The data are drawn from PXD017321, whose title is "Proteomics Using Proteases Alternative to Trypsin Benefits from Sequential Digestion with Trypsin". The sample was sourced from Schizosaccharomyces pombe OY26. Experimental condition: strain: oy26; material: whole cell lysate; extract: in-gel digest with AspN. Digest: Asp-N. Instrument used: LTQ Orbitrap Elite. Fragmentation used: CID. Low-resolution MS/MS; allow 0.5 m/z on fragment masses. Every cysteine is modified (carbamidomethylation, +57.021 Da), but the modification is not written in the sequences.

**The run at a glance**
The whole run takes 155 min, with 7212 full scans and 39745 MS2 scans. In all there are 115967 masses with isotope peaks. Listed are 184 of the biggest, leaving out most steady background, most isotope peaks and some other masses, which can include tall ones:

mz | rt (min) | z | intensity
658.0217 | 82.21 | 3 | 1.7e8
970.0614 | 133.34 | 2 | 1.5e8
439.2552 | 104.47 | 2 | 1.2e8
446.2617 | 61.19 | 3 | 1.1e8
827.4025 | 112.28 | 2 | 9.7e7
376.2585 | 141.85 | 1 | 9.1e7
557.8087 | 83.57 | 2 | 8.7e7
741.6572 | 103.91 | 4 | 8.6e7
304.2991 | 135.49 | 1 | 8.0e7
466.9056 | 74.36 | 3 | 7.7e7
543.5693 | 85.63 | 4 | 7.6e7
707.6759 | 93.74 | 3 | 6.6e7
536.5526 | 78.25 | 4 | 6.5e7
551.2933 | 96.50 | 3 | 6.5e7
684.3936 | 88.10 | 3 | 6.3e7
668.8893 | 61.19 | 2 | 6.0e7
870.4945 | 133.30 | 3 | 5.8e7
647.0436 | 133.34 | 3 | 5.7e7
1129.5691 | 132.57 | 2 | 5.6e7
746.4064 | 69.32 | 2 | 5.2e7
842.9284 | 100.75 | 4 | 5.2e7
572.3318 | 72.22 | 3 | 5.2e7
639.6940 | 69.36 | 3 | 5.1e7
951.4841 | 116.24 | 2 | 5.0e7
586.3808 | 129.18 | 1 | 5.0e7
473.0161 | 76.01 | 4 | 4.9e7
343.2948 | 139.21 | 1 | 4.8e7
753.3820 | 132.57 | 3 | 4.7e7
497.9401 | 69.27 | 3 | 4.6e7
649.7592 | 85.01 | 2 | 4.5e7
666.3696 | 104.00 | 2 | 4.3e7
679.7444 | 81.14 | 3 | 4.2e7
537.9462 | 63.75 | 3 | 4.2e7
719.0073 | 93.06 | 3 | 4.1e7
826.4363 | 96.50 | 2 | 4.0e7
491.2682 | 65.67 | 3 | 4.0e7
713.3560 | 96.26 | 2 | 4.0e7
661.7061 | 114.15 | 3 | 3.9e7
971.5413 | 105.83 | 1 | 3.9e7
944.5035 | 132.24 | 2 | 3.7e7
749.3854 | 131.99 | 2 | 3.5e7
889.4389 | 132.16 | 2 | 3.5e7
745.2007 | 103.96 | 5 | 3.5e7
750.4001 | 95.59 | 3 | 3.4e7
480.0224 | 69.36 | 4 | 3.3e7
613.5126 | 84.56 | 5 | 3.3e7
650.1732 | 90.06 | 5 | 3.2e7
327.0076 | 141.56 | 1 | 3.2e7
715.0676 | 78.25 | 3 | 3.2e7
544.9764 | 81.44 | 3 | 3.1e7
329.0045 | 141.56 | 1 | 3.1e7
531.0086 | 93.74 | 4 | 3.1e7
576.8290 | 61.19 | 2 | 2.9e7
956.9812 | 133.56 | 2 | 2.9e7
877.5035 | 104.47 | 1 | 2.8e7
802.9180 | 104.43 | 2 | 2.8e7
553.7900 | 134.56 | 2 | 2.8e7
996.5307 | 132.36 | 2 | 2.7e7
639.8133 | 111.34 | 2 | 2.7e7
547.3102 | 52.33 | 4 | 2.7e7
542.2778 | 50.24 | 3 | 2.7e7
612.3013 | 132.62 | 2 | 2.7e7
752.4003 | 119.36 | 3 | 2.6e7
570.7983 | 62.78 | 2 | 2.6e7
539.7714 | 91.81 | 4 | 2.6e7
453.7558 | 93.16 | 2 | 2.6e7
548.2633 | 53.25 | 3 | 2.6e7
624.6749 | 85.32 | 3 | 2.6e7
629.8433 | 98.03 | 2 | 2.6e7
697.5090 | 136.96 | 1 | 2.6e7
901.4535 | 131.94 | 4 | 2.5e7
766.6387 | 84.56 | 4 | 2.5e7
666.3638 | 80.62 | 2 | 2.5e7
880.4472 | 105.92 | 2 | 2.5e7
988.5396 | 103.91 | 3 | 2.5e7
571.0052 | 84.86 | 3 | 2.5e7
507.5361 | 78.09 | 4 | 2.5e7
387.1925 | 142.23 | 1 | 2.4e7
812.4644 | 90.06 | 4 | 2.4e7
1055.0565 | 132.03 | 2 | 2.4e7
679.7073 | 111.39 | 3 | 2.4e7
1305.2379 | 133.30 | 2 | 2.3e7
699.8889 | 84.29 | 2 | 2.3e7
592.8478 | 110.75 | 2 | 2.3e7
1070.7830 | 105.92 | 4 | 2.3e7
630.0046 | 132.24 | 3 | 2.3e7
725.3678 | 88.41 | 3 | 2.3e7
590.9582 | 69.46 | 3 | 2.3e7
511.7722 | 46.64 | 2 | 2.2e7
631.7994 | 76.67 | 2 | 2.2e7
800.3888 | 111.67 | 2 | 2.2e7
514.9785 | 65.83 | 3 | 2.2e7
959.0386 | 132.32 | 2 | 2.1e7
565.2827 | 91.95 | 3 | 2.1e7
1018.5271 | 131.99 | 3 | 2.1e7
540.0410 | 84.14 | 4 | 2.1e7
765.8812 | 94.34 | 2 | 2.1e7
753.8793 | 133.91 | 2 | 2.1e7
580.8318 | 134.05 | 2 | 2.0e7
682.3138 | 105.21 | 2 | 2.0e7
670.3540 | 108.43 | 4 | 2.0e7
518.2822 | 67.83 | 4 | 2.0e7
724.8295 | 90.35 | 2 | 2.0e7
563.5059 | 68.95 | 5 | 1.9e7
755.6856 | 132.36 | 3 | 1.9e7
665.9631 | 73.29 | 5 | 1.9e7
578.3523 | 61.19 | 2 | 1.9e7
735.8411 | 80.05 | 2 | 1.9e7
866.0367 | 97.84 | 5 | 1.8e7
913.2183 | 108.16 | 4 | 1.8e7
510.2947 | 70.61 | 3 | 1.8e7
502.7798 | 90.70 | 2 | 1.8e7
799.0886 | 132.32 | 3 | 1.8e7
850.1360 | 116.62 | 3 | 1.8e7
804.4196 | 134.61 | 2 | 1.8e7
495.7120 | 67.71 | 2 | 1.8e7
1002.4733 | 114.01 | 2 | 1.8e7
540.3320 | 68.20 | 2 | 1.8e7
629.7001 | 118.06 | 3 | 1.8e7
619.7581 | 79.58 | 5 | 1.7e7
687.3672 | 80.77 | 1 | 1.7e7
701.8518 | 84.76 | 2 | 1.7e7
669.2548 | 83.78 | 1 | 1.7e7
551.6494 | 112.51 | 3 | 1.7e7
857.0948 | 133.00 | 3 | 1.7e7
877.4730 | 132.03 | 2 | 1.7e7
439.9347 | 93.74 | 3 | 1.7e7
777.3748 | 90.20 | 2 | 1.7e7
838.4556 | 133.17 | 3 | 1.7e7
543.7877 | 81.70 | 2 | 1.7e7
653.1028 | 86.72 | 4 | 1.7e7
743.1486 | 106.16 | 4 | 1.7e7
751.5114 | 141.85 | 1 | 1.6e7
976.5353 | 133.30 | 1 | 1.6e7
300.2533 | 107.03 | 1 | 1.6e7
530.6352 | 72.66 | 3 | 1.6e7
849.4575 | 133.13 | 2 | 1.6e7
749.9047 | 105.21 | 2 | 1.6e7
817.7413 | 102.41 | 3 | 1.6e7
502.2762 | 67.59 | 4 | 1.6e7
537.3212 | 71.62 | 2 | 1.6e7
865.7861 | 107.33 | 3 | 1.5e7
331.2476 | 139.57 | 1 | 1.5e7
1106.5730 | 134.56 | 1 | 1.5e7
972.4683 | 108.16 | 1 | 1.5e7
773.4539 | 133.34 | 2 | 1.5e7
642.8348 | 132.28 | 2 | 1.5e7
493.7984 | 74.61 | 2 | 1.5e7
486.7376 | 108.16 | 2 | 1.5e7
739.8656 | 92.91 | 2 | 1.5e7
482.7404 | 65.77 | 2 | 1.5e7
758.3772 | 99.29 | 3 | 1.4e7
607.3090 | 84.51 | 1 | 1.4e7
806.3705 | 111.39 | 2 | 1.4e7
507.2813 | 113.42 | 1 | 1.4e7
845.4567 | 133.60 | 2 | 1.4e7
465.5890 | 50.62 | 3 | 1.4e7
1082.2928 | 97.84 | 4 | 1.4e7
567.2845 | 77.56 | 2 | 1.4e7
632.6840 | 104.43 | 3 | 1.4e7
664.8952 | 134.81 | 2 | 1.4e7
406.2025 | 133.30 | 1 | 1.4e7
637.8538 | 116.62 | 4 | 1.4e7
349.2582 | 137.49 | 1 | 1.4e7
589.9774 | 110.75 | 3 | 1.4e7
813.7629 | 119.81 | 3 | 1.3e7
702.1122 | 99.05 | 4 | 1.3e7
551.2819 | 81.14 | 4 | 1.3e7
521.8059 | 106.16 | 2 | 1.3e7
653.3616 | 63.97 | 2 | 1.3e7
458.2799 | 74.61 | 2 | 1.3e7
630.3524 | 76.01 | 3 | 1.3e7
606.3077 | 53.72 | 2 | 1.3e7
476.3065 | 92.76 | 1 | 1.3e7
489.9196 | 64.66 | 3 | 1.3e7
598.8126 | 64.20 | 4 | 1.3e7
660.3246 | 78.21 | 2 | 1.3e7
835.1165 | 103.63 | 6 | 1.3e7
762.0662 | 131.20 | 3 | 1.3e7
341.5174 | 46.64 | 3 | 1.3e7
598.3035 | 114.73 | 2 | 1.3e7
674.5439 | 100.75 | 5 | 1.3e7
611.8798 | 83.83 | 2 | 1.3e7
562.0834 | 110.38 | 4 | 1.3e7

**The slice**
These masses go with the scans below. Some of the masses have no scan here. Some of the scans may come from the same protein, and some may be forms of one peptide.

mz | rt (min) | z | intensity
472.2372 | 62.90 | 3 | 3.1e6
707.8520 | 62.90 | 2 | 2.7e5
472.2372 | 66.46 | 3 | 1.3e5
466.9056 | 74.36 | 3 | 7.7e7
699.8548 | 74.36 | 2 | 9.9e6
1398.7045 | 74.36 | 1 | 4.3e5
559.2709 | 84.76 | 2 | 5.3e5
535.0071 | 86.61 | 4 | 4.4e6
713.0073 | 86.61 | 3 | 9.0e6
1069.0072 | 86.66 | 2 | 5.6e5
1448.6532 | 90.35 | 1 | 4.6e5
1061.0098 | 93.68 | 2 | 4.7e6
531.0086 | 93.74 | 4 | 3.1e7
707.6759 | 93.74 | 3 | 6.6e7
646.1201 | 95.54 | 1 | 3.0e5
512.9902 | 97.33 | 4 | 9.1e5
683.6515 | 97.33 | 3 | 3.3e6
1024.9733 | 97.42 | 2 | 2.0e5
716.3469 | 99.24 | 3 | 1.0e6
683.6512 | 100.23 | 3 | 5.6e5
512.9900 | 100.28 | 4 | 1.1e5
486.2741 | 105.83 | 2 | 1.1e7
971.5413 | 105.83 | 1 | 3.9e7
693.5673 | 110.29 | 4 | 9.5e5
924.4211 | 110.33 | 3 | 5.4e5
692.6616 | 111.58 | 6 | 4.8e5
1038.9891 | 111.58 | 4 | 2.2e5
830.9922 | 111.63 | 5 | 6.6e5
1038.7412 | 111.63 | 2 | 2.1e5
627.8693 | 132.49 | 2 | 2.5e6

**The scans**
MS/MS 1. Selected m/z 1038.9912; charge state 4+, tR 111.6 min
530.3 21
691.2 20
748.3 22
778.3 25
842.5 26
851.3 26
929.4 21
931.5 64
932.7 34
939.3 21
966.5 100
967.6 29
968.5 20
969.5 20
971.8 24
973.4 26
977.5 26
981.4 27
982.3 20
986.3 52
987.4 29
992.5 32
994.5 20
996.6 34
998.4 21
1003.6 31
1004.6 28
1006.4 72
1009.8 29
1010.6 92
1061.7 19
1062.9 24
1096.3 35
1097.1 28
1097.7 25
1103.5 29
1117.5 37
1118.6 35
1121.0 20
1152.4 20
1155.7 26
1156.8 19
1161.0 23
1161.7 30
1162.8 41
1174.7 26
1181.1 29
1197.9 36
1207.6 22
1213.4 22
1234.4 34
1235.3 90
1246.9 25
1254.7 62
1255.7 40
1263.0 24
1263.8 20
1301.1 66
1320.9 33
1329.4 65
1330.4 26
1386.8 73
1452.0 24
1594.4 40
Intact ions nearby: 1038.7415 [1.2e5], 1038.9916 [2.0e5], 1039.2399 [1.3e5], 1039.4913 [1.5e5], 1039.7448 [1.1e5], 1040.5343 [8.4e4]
Peak identities: 931.5 is y8, 1117.5 is y10 +GE, 1254.7 is y11 +H, 939.3 is y16 2+, 1003.6 is y17 2+ +E, 1161.0 is y20 2+ +EAD, 1234.4 is y21 2+ +F, 1452.0 is y25 2+, 966.5 is b8, 691.2 is b11 2+ +PWM, 842.5 is b14 2+ +DGM, 748.3 is b12 2+ or y13 2+, 932.7 is y8 isotope, 967.6 is b8 isotope, 1255.7 is y11 isotope
Top candidate: DHCAKKLLPWMDGMFEADEAYFKIHGEPLFSSHML as its M+2 isotope (0.90)
From: Fructose-bisphosphate aldolase (fba1, P36580)

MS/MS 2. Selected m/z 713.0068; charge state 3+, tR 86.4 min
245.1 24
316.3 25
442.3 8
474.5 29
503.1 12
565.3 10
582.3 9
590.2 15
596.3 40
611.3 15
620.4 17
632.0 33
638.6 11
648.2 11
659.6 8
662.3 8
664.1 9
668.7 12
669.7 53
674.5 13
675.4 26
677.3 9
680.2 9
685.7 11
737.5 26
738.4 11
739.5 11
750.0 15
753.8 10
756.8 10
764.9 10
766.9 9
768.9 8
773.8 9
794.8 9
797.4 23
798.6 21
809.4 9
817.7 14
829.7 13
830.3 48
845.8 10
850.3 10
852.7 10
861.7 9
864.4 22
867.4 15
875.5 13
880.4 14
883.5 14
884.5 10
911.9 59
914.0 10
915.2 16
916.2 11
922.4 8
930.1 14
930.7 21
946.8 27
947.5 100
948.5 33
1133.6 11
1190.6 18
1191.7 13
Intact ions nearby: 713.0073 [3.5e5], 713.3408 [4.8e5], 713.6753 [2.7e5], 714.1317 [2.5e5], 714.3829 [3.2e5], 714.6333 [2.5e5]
Peak identities: 590.2 is y5, 737.5 is y6 +F, 947.5 is y8 +PL, 474.5 is y8 2+, 1133.6 is y10 +GE, 756.8 is y13 2+ +KIH, 830.3 is y14 2+ +F, 911.9 is y15 2+ +Y, 632.0 is y16 3+ +A, 245.1 is b2 +DE, 316.3 is b3 +A, 867.4 is b7, 1190.6 is b10 +HGE, 596.3 is b10 2+, 861.7 is b15 2+, 930.1 is b16 2+ +H, 669.7 is b17 3+ +M[Oxidation], 503.1 is y4 or b8 2+, 738.4 is y6 isotope, 948.5 is y8 isotope, 1191.7 is b10 isotope
Top candidate: DEAYFKIHGEPLFSSHM[Oxidation]L (0.99)
From: Fructose-bisphosphate aldolase (fba1, P36580)

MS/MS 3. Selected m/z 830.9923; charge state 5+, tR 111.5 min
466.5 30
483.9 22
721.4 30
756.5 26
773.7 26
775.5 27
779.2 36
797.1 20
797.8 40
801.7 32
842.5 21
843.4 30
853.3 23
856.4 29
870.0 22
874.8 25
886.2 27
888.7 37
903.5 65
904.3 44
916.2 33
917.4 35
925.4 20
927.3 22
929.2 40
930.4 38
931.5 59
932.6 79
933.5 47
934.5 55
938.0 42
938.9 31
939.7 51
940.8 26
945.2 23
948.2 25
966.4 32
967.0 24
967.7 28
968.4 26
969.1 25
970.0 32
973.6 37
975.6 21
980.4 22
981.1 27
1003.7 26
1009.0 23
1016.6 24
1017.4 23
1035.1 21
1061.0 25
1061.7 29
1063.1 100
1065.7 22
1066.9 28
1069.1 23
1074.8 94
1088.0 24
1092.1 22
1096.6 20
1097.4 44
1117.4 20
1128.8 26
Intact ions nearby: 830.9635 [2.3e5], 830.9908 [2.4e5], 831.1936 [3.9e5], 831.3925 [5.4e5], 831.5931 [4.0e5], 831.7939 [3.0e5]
Peak identities: 721.4 is y6, 931.5 is y8 +PL, 466.5 is y8 2+, 1117.4 is y10 +GE, 1003.7 is y17 2+, 1061.0 is y18 2+ +D, 1096.6 is y19 2+ +A, 853.3 is b7, 966.4 is b8 +L, 842.5 is b14 2+, 916.2 is b15 2+ +F, 980.4 is b16 2+ +E, 483.9 is b8 2+ or b4, 886.2 is b22 3+ or y23 3+
Top candidate: DHCAKKLLPWMDGMFEADEAYFKIHGEPLFSSHML (0.90)
From: Fructose-bisphosphate aldolase (fba1, P36580)

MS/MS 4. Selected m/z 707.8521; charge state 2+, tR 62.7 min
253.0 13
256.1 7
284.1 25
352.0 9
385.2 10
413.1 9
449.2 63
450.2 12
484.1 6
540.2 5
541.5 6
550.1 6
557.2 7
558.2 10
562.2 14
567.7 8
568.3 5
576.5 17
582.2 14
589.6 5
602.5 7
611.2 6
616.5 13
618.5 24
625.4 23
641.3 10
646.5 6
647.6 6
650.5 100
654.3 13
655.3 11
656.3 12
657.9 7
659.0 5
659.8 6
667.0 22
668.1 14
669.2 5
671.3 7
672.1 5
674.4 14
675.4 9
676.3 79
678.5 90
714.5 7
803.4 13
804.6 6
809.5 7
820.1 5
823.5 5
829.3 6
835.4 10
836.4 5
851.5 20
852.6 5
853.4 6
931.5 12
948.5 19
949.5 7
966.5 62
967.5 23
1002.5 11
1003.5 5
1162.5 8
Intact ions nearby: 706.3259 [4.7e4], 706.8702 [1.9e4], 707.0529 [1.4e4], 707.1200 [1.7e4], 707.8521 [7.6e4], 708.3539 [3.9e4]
Peak identities: 352.0 is y2 +WM[Oxidation], 449.2 is y3 +P, 562.2 is y4 +L, 803.4 is y6 +KL, 931.5 is y7 +K, 1002.5 is y8 +A, 1162.5 is y9 +C, 582.2 is y9 2+, 650.5 is y10 2+ +H, 253.0 is b2 +DH, 413.1 is b3 +C, 484.1 is b4 +A, 853.4 is b7 +KKL, 966.5 is b8 +L, 625.4 is b10 2+ +PW, 835.4 is b7-H2O, 948.5 is b8-H2O, 385.2 is a3, 450.2 is y3 isotope, 967.5 is b8 isotope, 1003.5 is y8 isotope
Top candidate: DHCAKKLLPWM[Oxidation] (0.99)
From: Fructose-bisphosphate aldolase (fba1, P36580)

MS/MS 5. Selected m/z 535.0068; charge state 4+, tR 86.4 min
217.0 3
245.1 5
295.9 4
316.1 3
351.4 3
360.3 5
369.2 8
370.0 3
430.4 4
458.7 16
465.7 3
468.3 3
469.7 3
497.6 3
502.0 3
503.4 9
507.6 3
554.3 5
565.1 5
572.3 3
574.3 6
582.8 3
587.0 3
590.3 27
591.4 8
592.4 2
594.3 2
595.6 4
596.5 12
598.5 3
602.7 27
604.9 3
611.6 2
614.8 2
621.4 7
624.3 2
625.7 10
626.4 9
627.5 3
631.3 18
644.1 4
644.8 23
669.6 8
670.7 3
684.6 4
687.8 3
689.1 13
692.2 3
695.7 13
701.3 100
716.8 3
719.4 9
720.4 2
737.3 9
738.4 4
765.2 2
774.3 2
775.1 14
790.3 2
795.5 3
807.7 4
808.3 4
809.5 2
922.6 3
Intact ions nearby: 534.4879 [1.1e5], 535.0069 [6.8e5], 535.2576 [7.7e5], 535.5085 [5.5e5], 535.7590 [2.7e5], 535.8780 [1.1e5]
The same neutral mass as scan 2, in a different charge state and at about the same time. Shared peaks include that scan's b2, b3, b17 3+, y5 and y6.
Peak identities: 503.4 is y4, 590.3 is y5 +S, 737.3 is y6 +F, 245.1 is b2 +DE, 316.1 is b3 +A, 626.4 is b5 +YF, 644.8 is b11 2+, 701.3 is b12 2+ +L, 669.6 is b17 3+, 719.4 is y6-H2O, 591.4 is y5 isotope, 627.5 is b5 isotope, 720.4 is y6-H2O isotope, 738.4 is y6 isotope
Top candidate: DEAYFKIHGEPLFSSHM[Oxidation]L (0.99)
From: Fructose-bisphosphate aldolase (fba1, P36580)

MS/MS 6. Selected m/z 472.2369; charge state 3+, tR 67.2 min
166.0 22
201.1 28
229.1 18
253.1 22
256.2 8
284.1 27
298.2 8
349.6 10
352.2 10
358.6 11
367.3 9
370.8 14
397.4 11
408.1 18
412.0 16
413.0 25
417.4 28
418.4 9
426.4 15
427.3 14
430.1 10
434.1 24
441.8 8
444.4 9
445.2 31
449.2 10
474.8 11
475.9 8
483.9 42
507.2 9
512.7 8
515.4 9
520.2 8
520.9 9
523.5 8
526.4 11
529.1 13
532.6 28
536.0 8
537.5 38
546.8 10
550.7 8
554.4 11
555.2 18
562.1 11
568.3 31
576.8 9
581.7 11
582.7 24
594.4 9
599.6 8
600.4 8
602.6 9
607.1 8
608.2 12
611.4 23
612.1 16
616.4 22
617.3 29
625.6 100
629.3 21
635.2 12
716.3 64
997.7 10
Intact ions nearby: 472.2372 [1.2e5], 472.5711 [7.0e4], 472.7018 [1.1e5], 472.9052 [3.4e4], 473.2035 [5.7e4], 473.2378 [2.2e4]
The same neutral mass as scan 4, in a different charge state, but 4 min later. Recurring here: scan 4's b2, b3, b10 2+, y3 and y4.
Peak identities: 166.0 is y1 +M[Oxidation], 449.2 is y3 +PW, 562.1 is y4 +L, 581.7 is y9 2+, 253.1 is b2 +DH, 413.0 is b3 +C, 612.1 is b5 +AK, 370.8 is b6 2+ +K, 625.6 is b10 2+, 483.9 is b8 2+ or b4
Top candidate: DHCAKKLLPWM[Oxidation] (0.99)
From: Fructose-bisphosphate aldolase (fba1, P36580)

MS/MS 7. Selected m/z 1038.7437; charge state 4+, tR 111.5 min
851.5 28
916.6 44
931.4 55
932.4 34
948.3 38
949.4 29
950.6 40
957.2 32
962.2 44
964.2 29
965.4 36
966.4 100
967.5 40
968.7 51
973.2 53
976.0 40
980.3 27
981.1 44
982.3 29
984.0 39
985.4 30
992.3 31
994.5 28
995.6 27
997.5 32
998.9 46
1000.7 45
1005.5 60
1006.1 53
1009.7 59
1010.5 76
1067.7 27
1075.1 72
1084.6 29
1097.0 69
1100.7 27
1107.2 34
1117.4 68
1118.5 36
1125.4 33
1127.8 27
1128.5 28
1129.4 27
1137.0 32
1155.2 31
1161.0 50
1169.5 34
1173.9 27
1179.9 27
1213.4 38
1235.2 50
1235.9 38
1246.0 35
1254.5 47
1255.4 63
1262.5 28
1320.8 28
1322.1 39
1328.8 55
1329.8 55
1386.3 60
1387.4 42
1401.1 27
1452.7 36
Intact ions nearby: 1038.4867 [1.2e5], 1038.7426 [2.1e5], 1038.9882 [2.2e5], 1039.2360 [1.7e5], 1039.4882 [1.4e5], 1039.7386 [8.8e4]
Peak identities: 931.4 is y8, 1117.4 is y10 +GE, 1254.5 is y11 +H, 1161.0 is y20 2+, 1386.3 is y24 2+, 966.4 is b8, 980.3 is b16 2+, 1173.9 is b20 2+, 994.5 is y17-H2O 2+, 1328.8 is y23 2+ or b22 2+, 932.4 is y8 isotope, 967.5 is b8 isotope, 1118.5 is y10 isotope
Top candidate: DHCAKKLLPWMDGMFEADEAYFKIHGEPLFSSHML as its M+1 isotope (0.90)
From: Fructose-bisphosphate aldolase (fba1, P36580)

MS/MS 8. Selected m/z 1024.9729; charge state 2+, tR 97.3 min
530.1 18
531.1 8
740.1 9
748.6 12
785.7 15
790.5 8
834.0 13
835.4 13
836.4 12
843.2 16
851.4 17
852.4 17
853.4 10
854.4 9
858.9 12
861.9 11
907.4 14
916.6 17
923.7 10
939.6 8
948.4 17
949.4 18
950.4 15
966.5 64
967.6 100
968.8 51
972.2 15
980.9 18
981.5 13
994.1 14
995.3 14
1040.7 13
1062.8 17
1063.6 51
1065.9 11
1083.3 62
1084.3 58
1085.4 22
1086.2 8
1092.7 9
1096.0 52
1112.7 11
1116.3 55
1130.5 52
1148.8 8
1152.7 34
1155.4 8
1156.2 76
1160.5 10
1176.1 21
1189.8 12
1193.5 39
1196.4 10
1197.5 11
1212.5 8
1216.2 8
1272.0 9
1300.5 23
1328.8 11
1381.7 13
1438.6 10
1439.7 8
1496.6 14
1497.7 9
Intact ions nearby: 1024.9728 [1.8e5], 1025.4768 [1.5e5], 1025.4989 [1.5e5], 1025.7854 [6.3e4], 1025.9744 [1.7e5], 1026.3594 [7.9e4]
Compared with scan 4, this peptide measures about 634.24 Da heavier. Recurring here: scan 4's b8. Shifted by that mass, divided by the ion's charge: that scan's y3 to 1083.3 (y9 here), y4 to 1196.4 (y10 here), y10 2+ to 967.6 (y16 2+ here).
Peak identities: 1083.3 is y9, 1196.4 is y10 +L, 967.6 is y16 2+, 740.1 is b6, 966.5 is b8 +LL, 1063.6 is b9 +P, 835.4 is b7-H2O, 948.4 is b8-H2O, 949.4 is b8-NH3
Top candidate: DHCAKKLLPWMDGMFEA (0.90)
From: Fructose-bisphosphate aldolase (fba1, P36580)

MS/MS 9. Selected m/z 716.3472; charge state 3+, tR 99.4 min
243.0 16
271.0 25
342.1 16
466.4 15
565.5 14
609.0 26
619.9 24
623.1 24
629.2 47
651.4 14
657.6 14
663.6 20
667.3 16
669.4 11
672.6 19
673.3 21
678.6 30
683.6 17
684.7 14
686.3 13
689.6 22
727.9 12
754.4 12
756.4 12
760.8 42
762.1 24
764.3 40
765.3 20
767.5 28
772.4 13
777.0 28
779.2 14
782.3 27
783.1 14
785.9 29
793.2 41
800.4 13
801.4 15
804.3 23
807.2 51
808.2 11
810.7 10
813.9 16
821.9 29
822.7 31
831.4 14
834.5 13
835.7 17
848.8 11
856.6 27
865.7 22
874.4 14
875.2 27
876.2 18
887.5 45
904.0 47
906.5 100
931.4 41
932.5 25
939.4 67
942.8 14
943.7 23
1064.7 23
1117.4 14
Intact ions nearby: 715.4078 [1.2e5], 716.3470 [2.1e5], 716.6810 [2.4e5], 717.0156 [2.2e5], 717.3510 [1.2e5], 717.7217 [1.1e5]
Against scan 3, this peptide measures about 2003.91 Da lighter. Recurring here: scan 3's y8, y8 2+ and y10.
Peak identities: 834.5 is y7, 931.4 is y8 +P, 466.4 is y8 2+, 1117.4 is y10 +GE, 939.4 is y16 2+, 271.0 is b2 +[Delta:H(2)C(2)]-DE, 342.1 is b3 +A, 609.0 is b10 2+, 657.6 is b11 2+ +P, 831.4 is b14 2+ +LFS, 874.4 is b15 2+ +S, 629.2 is b16 3+ +H, 243.0 is a2, 821.9 is y14 2+ or b14-H2O 2+, 932.5 is y8 isotope
Top candidate: [Delta:H(2)C(2)]-DEAYFKIHGEPLFSSHML (0.80)
From: Fructose-bisphosphate aldolase (fba1, P36580), if the peptide is right

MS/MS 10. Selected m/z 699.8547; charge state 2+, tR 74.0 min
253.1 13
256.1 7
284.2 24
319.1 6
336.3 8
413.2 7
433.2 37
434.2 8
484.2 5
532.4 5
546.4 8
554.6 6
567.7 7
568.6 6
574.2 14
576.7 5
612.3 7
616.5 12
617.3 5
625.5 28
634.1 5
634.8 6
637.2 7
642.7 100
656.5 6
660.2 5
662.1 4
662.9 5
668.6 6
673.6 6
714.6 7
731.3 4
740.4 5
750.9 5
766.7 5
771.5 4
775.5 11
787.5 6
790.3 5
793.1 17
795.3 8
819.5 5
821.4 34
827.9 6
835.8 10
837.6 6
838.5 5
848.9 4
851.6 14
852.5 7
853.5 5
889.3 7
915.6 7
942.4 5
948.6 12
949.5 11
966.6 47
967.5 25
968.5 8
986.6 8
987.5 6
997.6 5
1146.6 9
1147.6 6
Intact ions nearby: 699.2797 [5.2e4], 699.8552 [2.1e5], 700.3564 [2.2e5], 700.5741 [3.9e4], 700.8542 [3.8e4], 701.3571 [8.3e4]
Compared with scan 6, this peptide measures about 15.99 Da lighter. The peaks in common include that scan's b2, b3, b5 and b10 2+. Moved by the same mass: that scan's y3 to 433.2, y4 to 546.4.
Peak identities: 336.3 is y2 +WM, 433.2 is y3 +P, 546.4 is y4 +L, 787.5 is y6 +KL, 915.6 is y7 +K, 986.6 is y8 +A, 1146.6 is y9 +C, 574.2 is y9 2+, 642.7 is y10 2+ +H, 253.1 is b2 +DH, 413.2 is b3 +C, 484.2 is b4 +A, 612.3 is b5 +K, 740.4 is b6 +K, 966.6 is b8 +LL, 625.5 is b10 2+ +PW, 948.6 is b8-H2O, 616.5 is b10-H2O 2+, 434.2 is y3 isotope, 967.5 is b8 isotope, 987.5 is y8 isotope, 1147.6 is y9 isotope
Top candidate: DHCAKKLLPWM (0.99)
From: Fructose-bisphosphate aldolase (fba1, P36580)

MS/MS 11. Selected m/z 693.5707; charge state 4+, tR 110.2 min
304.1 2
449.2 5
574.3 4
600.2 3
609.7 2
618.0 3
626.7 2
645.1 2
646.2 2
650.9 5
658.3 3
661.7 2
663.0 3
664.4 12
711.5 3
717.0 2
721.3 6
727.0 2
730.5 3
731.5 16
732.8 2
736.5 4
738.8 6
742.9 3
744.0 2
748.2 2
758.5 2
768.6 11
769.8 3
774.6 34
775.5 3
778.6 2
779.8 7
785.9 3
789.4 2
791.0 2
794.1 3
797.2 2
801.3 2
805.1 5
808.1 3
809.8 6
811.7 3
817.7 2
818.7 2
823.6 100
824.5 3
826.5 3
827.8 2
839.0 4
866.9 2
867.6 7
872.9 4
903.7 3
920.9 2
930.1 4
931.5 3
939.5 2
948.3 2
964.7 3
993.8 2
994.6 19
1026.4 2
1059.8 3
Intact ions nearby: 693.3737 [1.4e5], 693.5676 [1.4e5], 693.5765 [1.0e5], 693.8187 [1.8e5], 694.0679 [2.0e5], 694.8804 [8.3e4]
Peak identities: 574.3 is y5, 721.3 is y6 +F, 931.5 is y8 +PL, 731.5 is y19 3+, 774.6 is y20 3+ +E, 823.6 is y21 3+ +F, 304.1 is b3 +DGM, 994.6 is y17-H2O 2+, 768.6 is y20-H2O 3+, 948.3 is b9-H2O
Top candidate: DGMFEADEAYFKIHGEPLFSSHML (0.99)
From: Fructose-bisphosphate aldolase (fba1, P36580)

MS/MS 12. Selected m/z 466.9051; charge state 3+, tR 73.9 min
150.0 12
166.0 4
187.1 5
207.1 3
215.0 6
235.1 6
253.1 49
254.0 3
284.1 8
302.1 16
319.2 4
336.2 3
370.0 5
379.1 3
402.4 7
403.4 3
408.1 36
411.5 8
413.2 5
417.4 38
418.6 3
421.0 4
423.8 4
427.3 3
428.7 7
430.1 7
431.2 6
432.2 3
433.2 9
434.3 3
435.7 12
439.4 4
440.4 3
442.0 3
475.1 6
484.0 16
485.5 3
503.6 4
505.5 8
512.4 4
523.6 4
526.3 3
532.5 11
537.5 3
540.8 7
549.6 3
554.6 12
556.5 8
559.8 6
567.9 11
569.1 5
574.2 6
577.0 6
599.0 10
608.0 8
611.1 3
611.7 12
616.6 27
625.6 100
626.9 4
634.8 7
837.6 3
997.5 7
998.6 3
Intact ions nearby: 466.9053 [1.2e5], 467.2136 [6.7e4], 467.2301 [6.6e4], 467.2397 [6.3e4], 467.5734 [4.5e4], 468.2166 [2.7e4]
Same neutral mass as scan 10, at another charge and at about the same time. Shared peaks include that scan's b2, b3, b10 2+, y2 and y3.
Peak identities: 150.0 is y1 +M, 336.2 is y2 +W, 433.2 is y3 +P, 253.1 is b2 +DH, 413.2 is b3 +C, 427.3 is b7 2+, 532.5 is b9 2+ +LP, 625.6 is b10 2+ +W, 417.4 is b10 3+, 235.1 is b2-H2O, 484.0 is b4 or b8 2+, 434.3 is y3 isotope
Top candidate: DHCAKKLLPWM (0.99)
From: Fructose-bisphosphate aldolase (fba1, P36580)

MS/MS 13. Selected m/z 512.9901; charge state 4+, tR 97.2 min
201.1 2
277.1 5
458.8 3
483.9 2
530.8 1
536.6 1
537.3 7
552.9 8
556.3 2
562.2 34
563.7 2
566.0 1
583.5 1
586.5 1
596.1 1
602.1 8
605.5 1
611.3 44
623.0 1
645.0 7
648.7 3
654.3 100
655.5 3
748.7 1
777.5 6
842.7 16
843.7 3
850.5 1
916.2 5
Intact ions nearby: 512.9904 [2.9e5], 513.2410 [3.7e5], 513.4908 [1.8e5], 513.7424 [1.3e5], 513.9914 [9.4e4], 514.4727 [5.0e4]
Peak identities: 842.7 is b14 2+, 562.2 is b14 3+, 916.2 is b15 2+ +F, 611.3 is b15 3+, 654.3 is b16 3+ +E, 201.1 is y2-H2O
Top candidate: DHCAKKLLPWMDGMFEA (0.90)
From: Fructose-bisphosphate aldolase (fba1, P36580)

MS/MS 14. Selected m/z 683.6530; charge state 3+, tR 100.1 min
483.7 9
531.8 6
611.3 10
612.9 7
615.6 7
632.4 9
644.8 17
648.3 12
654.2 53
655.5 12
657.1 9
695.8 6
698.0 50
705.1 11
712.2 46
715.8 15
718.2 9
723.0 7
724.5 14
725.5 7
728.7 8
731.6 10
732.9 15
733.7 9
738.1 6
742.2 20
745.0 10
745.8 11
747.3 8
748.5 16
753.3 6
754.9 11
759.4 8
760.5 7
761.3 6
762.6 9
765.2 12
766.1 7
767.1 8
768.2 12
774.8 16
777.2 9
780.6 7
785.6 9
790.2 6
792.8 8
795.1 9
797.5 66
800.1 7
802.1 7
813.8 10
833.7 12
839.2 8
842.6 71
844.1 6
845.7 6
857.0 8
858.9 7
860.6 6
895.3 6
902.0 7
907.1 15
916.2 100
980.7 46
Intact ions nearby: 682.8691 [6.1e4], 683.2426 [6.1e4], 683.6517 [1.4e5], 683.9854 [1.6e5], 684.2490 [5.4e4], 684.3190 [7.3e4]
The same neutral mass as scan 13, in a different charge state, but 3 min later. Shared peaks include that scan's b14 2+, b15 2+ and b16 3+.
Peak identities: 483.7 is b8 2+, 748.5 is b12 2+, 842.6 is b14 2+ +GM, 916.2 is b15 2+ +F, 980.7 is b16 2+ +E, 654.2 is b16 3+
Top candidate: DHCAKKLLPWMDGMFEA (0.98)
From: Fructose-bisphosphate aldolase (fba1, P36580)

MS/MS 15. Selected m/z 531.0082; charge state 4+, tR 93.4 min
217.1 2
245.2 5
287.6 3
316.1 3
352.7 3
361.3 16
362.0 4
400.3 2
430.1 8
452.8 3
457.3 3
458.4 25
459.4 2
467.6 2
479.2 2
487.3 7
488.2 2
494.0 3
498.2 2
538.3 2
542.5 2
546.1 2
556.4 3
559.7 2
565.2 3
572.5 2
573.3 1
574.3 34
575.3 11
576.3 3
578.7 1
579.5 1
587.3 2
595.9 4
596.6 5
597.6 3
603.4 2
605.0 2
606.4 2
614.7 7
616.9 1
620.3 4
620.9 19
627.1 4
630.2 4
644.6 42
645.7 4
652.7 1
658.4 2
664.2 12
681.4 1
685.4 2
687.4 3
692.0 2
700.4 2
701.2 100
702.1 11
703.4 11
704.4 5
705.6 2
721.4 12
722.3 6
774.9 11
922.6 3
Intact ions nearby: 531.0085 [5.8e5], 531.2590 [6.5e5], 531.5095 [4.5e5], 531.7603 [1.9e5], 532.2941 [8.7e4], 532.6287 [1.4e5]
Relative to scan 5, the neutral mass is about 15.99 Da lighter. Shared peaks include that scan's b3, b11 2+ and b12 2+. Shifted by that mass, divided by the ion's charge: that scan's b17 3+ to 664.2, y4 to 487.3, y5 to 574.3, y6 to 721.4.
Peak identities: 487.3 is y4, 574.3 is y5 +S, 287.6 is y5 2+, 721.4 is y6 +F, 361.3 is y6 2+, 316.1 is b3 +DEA, 595.9 is b10 2+, 644.6 is b11 2+ +P, 430.1 is b11 3+, 701.2 is b12 2+ +L, 664.2 is b17 3+, 703.4 is y6-H2O, 488.2 is y4 isotope, 575.3 is y5 isotope, 704.4 is y6-H2O isotope, 722.3 is y6 isotope
Top candidate: DEAYFKIHGEPLFSSHML (0.99)
From: Fructose-bisphosphate aldolase (fba1, P36580)

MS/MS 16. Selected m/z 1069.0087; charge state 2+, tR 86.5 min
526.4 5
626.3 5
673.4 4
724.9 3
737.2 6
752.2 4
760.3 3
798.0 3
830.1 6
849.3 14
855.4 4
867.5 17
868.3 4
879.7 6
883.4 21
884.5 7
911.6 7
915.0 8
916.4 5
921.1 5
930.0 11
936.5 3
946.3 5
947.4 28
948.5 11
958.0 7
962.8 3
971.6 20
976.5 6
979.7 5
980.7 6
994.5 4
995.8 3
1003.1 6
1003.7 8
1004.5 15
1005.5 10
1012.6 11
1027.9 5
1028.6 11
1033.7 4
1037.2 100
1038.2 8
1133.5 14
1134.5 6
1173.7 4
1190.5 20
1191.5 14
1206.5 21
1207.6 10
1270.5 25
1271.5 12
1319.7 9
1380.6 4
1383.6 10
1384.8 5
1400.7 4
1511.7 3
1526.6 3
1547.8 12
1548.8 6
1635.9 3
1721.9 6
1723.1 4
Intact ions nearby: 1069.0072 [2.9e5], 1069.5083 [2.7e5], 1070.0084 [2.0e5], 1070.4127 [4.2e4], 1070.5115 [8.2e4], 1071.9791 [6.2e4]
The same neutral mass as scan 2, in a different charge state and at about the same time. Recurring here: scan 2's b7, b10, b16 2+, y8, y10, y14 2+ and y15 2+.
Peak identities: 947.4 is y8, 1133.5 is y10 +GE, 1270.5 is y11 +H, 1383.6 is y12 +I, 1511.7 is y13 +K, 830.1 is y14 2+ +F, 911.6 is y15 2+ +Y, 626.3 is b5, 867.5 is b7 +KI, 1004.5 is b8 +H, 1190.5 is b10 +GE, 1400.7 is b12 +PL, 1547.8 is b13 +F, 1721.9 is b15 +SS, 930.0 is b16 2+ +H, 1003.7 is b17 2+ +M[Oxidation], 849.3 is b7-H2O, 976.5 is a8, 868.3 is b7 isotope, 948.5 is y8 isotope, 1005.5 is b8 isotope, 1134.5 is y10 isotope, 1191.5 is b10 isotope, 1271.5 is y11 isotope, 1548.8 is b13 isotope
Top candidate: DEAYFKIHGEPLFSSHM[Oxidation]L (0.99)
From: Fructose-bisphosphate aldolase (fba1, P36580)

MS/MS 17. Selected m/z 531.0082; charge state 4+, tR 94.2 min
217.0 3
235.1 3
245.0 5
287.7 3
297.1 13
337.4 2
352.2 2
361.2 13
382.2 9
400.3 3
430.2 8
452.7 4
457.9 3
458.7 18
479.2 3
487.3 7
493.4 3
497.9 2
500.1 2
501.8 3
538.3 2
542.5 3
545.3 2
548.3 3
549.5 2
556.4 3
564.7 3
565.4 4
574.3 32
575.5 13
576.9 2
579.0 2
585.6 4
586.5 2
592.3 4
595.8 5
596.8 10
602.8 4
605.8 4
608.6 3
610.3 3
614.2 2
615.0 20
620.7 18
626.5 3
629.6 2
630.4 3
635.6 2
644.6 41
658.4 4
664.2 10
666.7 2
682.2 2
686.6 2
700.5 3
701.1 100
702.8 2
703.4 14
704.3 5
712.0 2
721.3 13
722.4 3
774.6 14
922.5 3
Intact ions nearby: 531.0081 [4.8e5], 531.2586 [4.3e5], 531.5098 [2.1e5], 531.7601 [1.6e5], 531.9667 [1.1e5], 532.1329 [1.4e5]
Same precursor as scan 15. The peaks in common include scan 15's b10 2+, b11 2+, b12 2+, b17 3+, y4, y5, y6 and y6 2+.
Peak identities: 400.3 is y3 +HML, 487.3 is y4 +S, 574.3 is y5 +S, 721.3 is y6 +F, 361.2 is y6 2+, 245.0 is b2 +DE, 479.2 is b4 +AY, 595.8 is b10 2+, 644.6 is b11 2+ +P, 701.1 is b12 2+ +L, 774.6 is b13 2+ +F, 664.2 is b17 3+, 382.2 is y3-H2O, 703.4 is y6-H2O, 596.8 is y15-H2O 3+, 217.0 is a2, 620.7 is b16 3+ or y16-H2O 3+, 575.5 is y5 isotope, 704.3 is y6-H2O isotope, 722.4 is y6 isotope
Top candidate: DEAYFKIHGEPLFSSHML (0.99)
From: Fructose-bisphosphate aldolase (fba1, P36580)

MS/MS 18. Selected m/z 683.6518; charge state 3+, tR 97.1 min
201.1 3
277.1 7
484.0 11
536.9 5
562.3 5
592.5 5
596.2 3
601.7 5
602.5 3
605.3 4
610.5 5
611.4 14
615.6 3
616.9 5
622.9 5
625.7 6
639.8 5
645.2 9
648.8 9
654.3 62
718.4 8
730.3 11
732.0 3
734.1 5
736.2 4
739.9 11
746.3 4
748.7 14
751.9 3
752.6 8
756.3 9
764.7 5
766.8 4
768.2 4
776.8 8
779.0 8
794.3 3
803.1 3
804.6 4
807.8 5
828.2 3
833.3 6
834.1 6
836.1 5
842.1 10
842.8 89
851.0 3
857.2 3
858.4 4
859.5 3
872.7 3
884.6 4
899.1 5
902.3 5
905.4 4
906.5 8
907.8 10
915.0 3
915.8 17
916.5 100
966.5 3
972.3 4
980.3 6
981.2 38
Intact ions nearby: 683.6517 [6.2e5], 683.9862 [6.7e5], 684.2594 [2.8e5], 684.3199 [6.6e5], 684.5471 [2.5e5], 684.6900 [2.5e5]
Same neutral mass as scan 13, at another charge and at about the same time. Shared peaks include scan 13's b14 2+, b15 2+, b15 3+ and b16 3+.
Peak identities: 899.1 is y15 2+, 966.5 is b8, 748.7 is b12 2+, 776.8 is b13 2+ +G, 842.8 is b14 2+ +M, 915.8 is b15 2+ +F, 611.4 is b15 3+, 654.3 is b16 3+ +E, 201.1 is y2-H2O, 484.0 is b8 2+ or b4
Top candidate: DHCAKKLLPWMDGMFEA (0.99)
From: Fructose-bisphosphate aldolase (fba1, P36580)

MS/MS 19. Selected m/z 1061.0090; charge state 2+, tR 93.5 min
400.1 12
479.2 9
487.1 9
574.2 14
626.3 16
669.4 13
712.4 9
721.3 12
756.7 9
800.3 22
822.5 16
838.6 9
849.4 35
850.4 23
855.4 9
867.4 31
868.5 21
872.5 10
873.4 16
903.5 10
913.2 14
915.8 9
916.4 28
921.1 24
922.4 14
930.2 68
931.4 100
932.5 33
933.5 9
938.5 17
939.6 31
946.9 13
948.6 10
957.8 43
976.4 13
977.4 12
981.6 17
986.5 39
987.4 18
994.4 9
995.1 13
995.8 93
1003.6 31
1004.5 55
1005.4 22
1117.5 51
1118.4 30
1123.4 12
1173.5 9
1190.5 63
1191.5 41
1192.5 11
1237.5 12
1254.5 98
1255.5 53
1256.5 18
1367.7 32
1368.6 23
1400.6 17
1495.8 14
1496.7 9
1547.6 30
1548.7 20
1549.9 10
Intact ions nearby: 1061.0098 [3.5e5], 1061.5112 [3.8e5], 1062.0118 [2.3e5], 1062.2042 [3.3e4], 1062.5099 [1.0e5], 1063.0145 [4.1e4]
The same neutral mass as scan 15, in a different charge state and at about the same time. The peaks in common include scan 15's y4, y5 and y6.
Peak identities: 400.1 is y3 +HML, 487.1 is y4 +S, 574.2 is y5 +S, 721.3 is y6 +F, 931.4 is y8 +PL, 1117.5 is y10 +GE, 1254.5 is y11 +H, 1367.7 is y12 +I, 1495.8 is y13 +K, 903.5 is y15 2+ +YF, 1003.6 is y17 2+ +EA, 479.2 is b4, 626.3 is b5 +F, 867.4 is b7 +KI, 1004.5 is b8 +H, 1190.5 is b10 +GE, 1400.6 is b12 +PL, 1547.6 is b13 +F, 849.4 is b7-H2O, 1173.5 is b10-NH3, 976.4 is a8, 930.2 is b16 2+ or y16-H2O 2+, 868.5 is b7 isotope, 932.5 is y8 isotope, 1005.4 is b8 isotope, 1118.4 is y10 isotope, 1191.5 is b10 isotope, 1255.5 is y11 isotope, 1368.6 is y12 isotope, 1496.7 is y13 isotope, 1548.7 is b13 isotope
Top candidate: DEAYFKIHGEPLFSSHML (0.99)
From: Fructose-bisphosphate aldolase (fba1, P36580)

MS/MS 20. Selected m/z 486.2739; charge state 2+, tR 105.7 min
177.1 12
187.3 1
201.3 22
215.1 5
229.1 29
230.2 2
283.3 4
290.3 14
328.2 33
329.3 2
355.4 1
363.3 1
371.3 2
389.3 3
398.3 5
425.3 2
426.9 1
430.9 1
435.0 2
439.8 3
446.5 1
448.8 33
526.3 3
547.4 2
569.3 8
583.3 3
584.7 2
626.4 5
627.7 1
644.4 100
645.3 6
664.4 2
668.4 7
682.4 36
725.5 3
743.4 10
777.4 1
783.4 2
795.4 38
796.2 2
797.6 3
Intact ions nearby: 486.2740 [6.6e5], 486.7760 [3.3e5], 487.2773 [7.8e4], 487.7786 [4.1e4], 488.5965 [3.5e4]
Peak identities: 177.1 is y2 +TG, 290.3 is y3 +I, 389.3 is y4 +V, 547.4 is y6 +TG, 644.4 is y7 +P, 743.4 is y8 +V, 229.1 is b2 +DI, 328.2 is b3 +V, 425.3 is b4 +P, 526.3 is b5 +T, 583.3 is b6 +G, 682.4 is b7 +V, 795.4 is b8 +I, 371.3 is y4-H2O, 626.4 is y7-H2O, 725.5 is y8-H2O, 201.3 is a2, 645.3 is y7 isotope
Top candidate: DIVPTGVITG (0.99)
From: Fructose-bisphosphate aldolase (fba1, P36580)

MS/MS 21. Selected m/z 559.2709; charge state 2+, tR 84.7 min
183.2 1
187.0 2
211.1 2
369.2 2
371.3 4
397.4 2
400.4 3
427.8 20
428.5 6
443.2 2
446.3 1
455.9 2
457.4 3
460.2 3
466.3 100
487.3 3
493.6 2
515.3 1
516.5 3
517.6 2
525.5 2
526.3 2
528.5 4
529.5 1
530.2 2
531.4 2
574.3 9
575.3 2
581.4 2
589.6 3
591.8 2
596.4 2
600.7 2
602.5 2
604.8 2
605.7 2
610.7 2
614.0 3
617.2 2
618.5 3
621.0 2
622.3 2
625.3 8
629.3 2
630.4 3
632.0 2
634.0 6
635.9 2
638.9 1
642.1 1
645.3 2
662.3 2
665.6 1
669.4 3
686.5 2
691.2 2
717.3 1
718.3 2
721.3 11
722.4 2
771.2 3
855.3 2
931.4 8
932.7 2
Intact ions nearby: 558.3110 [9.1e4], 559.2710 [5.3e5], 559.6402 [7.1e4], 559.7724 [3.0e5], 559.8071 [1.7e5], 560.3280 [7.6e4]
Relative to scan 19, the neutral mass is about 1003.48 Da lighter. The peaks in common include that scan's y4, y5, y6 and y8. Moved by the same mass: scan 19's b12 to 397.4 (b4 here).
Peak identities: 487.3 is y4, 574.3 is y5 +S, 721.3 is y6 +F, 931.4 is y8 +PL, 466.3 is y8 2+, 397.4 is b4, 526.3 is b5-H2O, 369.2 is a4, 575.3 is y5 isotope, 722.4 is y6 isotope
Top candidate: GEPLFSSHML (0.99)
From: Fructose-bisphosphate aldolase (fba1, P36580)

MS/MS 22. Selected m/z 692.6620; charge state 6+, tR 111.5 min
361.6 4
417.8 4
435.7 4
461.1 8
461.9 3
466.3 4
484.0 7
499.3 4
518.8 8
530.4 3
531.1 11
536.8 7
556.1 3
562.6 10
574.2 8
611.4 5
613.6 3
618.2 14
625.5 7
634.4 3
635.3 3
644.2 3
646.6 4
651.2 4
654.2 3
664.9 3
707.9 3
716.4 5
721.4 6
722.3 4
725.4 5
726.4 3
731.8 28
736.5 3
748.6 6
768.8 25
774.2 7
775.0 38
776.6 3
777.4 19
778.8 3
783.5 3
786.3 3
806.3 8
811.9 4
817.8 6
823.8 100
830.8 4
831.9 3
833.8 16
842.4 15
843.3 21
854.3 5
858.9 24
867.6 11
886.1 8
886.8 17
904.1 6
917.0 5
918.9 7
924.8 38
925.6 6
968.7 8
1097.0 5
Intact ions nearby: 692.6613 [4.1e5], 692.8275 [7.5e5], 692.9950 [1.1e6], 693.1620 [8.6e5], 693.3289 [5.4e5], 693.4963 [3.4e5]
Compared with scan 11, the neutral mass is about 1379.67 Da heavier. Recurring here: scan 11's y5, y6, y19 3+ and y21 3+.
Peak identities: 574.2 is y5, 721.4 is y6 +F, 531.1 is y9 2+ +EPL, 731.8 is y19 3+, 823.8 is y21 3+ +FE, 924.8 is y24 3+ +DGM, 842.4 is b14 2+, 886.1 is b22 3+ or y23 3+
Top candidate: DHCAKKLLPWMDGMFEADEAYFKIHGEPLFSSHML (0.90)
From: Fructose-bisphosphate aldolase (fba1, P36580)

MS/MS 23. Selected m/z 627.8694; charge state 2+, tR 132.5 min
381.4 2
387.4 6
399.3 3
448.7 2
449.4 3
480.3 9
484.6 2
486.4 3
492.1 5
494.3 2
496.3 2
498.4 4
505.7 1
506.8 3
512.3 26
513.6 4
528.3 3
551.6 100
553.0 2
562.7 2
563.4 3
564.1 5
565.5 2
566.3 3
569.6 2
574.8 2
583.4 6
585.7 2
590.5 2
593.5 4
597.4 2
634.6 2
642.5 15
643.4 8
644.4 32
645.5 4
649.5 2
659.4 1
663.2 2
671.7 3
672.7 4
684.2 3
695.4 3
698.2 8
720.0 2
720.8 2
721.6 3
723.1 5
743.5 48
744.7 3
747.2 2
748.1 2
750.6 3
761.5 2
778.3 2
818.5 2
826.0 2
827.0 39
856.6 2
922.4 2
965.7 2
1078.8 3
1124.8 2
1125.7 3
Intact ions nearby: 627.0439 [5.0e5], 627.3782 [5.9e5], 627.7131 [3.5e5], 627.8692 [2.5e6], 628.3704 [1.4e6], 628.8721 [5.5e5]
Against scan 20, this peptide measures about 283.19 Da heavier. Shared peaks include that scan's y7 and y8. Shifted by that mass: that scan's b2 to 512.3 (b5 here), b8 to 1078.8 (b11 here).
Peak identities: 644.4 is y7, 743.5 is y8 +V, 399.3 is b4, 512.3 is b5 +I, 1078.8 is b11, 494.3 is b5-H2O, 593.5 is b6-H2O, 583.4 is a6, 645.5 is y7 isotope, 744.7 is y8 isotope
Top candidate: GILDIVPTGVITG (0.90)
From: Fructose-bisphosphate aldolase (fba1, P36580)

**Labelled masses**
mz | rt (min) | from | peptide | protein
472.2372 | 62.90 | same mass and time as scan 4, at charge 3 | DHCAKKLLPWM[Oxidation] | fba1
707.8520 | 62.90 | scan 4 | DHCAKKLLPWM[Oxidation] | fba1
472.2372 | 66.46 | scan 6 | DHCAKKLLPWM[Oxidation] | fba1
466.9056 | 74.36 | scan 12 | DHCAKKLLPWM | fba1
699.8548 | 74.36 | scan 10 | DHCAKKLLPWM | fba1
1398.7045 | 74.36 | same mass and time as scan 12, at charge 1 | DHCAKKLLPWM | fba1
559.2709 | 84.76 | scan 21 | GEPLFSSHML | fba1
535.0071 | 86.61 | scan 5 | DEAYFKIHGEPLFSSHM[Oxidation]L | fba1
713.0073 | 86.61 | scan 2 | DEAYFKIHGEPLFSSHM[Oxidation]L | fba1
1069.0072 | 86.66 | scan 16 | DEAYFKIHGEPLFSSHM[Oxidation]L | fba1
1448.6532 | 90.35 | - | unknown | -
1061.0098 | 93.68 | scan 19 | DEAYFKIHGEPLFSSHML | fba1
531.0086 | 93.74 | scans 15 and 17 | DEAYFKIHGEPLFSSHML | fba1
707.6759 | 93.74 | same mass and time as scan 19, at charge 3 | DEAYFKIHGEPLFSSHML | fba1
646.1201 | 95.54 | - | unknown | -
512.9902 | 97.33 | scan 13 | DHCAKKLLPWMDGMFEA | fba1
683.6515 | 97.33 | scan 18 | DHCAKKLLPWMDGMFEA | fba1
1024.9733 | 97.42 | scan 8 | DHCAKKLLPWMDGMFEA | fba1
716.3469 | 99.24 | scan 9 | [Delta:H(2)C(2)]-DEAYFKIHGEPLFSSHML (uncertain) | fba1, if the peptide is right
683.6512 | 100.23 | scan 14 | DHCAKKLLPWMDGMFEA | fba1
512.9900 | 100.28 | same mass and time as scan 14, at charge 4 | DHCAKKLLPWMDGMFEA | fba1
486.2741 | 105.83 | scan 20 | DIVPTGVITG | fba1
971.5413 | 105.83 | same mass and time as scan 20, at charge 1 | DIVPTGVITG | fba1
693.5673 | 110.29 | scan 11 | DGMFEADEAYFKIHGEPLFSSHML | fba1
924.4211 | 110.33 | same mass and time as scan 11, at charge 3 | DGMFEADEAYFKIHGEPLFSSHML | fba1
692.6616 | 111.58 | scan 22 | DHCAKKLLPWMDGMFEADEAYFKIHGEPLFSSHML | fba1
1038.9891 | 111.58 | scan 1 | DHCAKKLLPWMDGMFEADEAYFKIHGEPLFSSHML as its M+2 isotope | fba1
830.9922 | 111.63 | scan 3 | DHCAKKLLPWMDGMFEADEAYFKIHGEPLFSSHML | fba1
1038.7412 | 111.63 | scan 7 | DHCAKKLLPWMDGMFEADEAYFKIHGEPLFSSHML as its M+1 isotope | fba1
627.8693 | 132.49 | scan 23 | GILDIVPTGVITG | fba1

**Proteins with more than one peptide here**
- Scans 1, 2, 3, 4, 5, 6, 7, 8, 10, 11, 12, 13, 14, 15, 16, 17, 18, 19, 20, 21, 22 and 23: 8 peptides of Fructose-bisphosphate aldolase (fba1, P36580). These scans cover residues 2-14 and 108-142 of its 358 residues. Scan 9 may belong here too.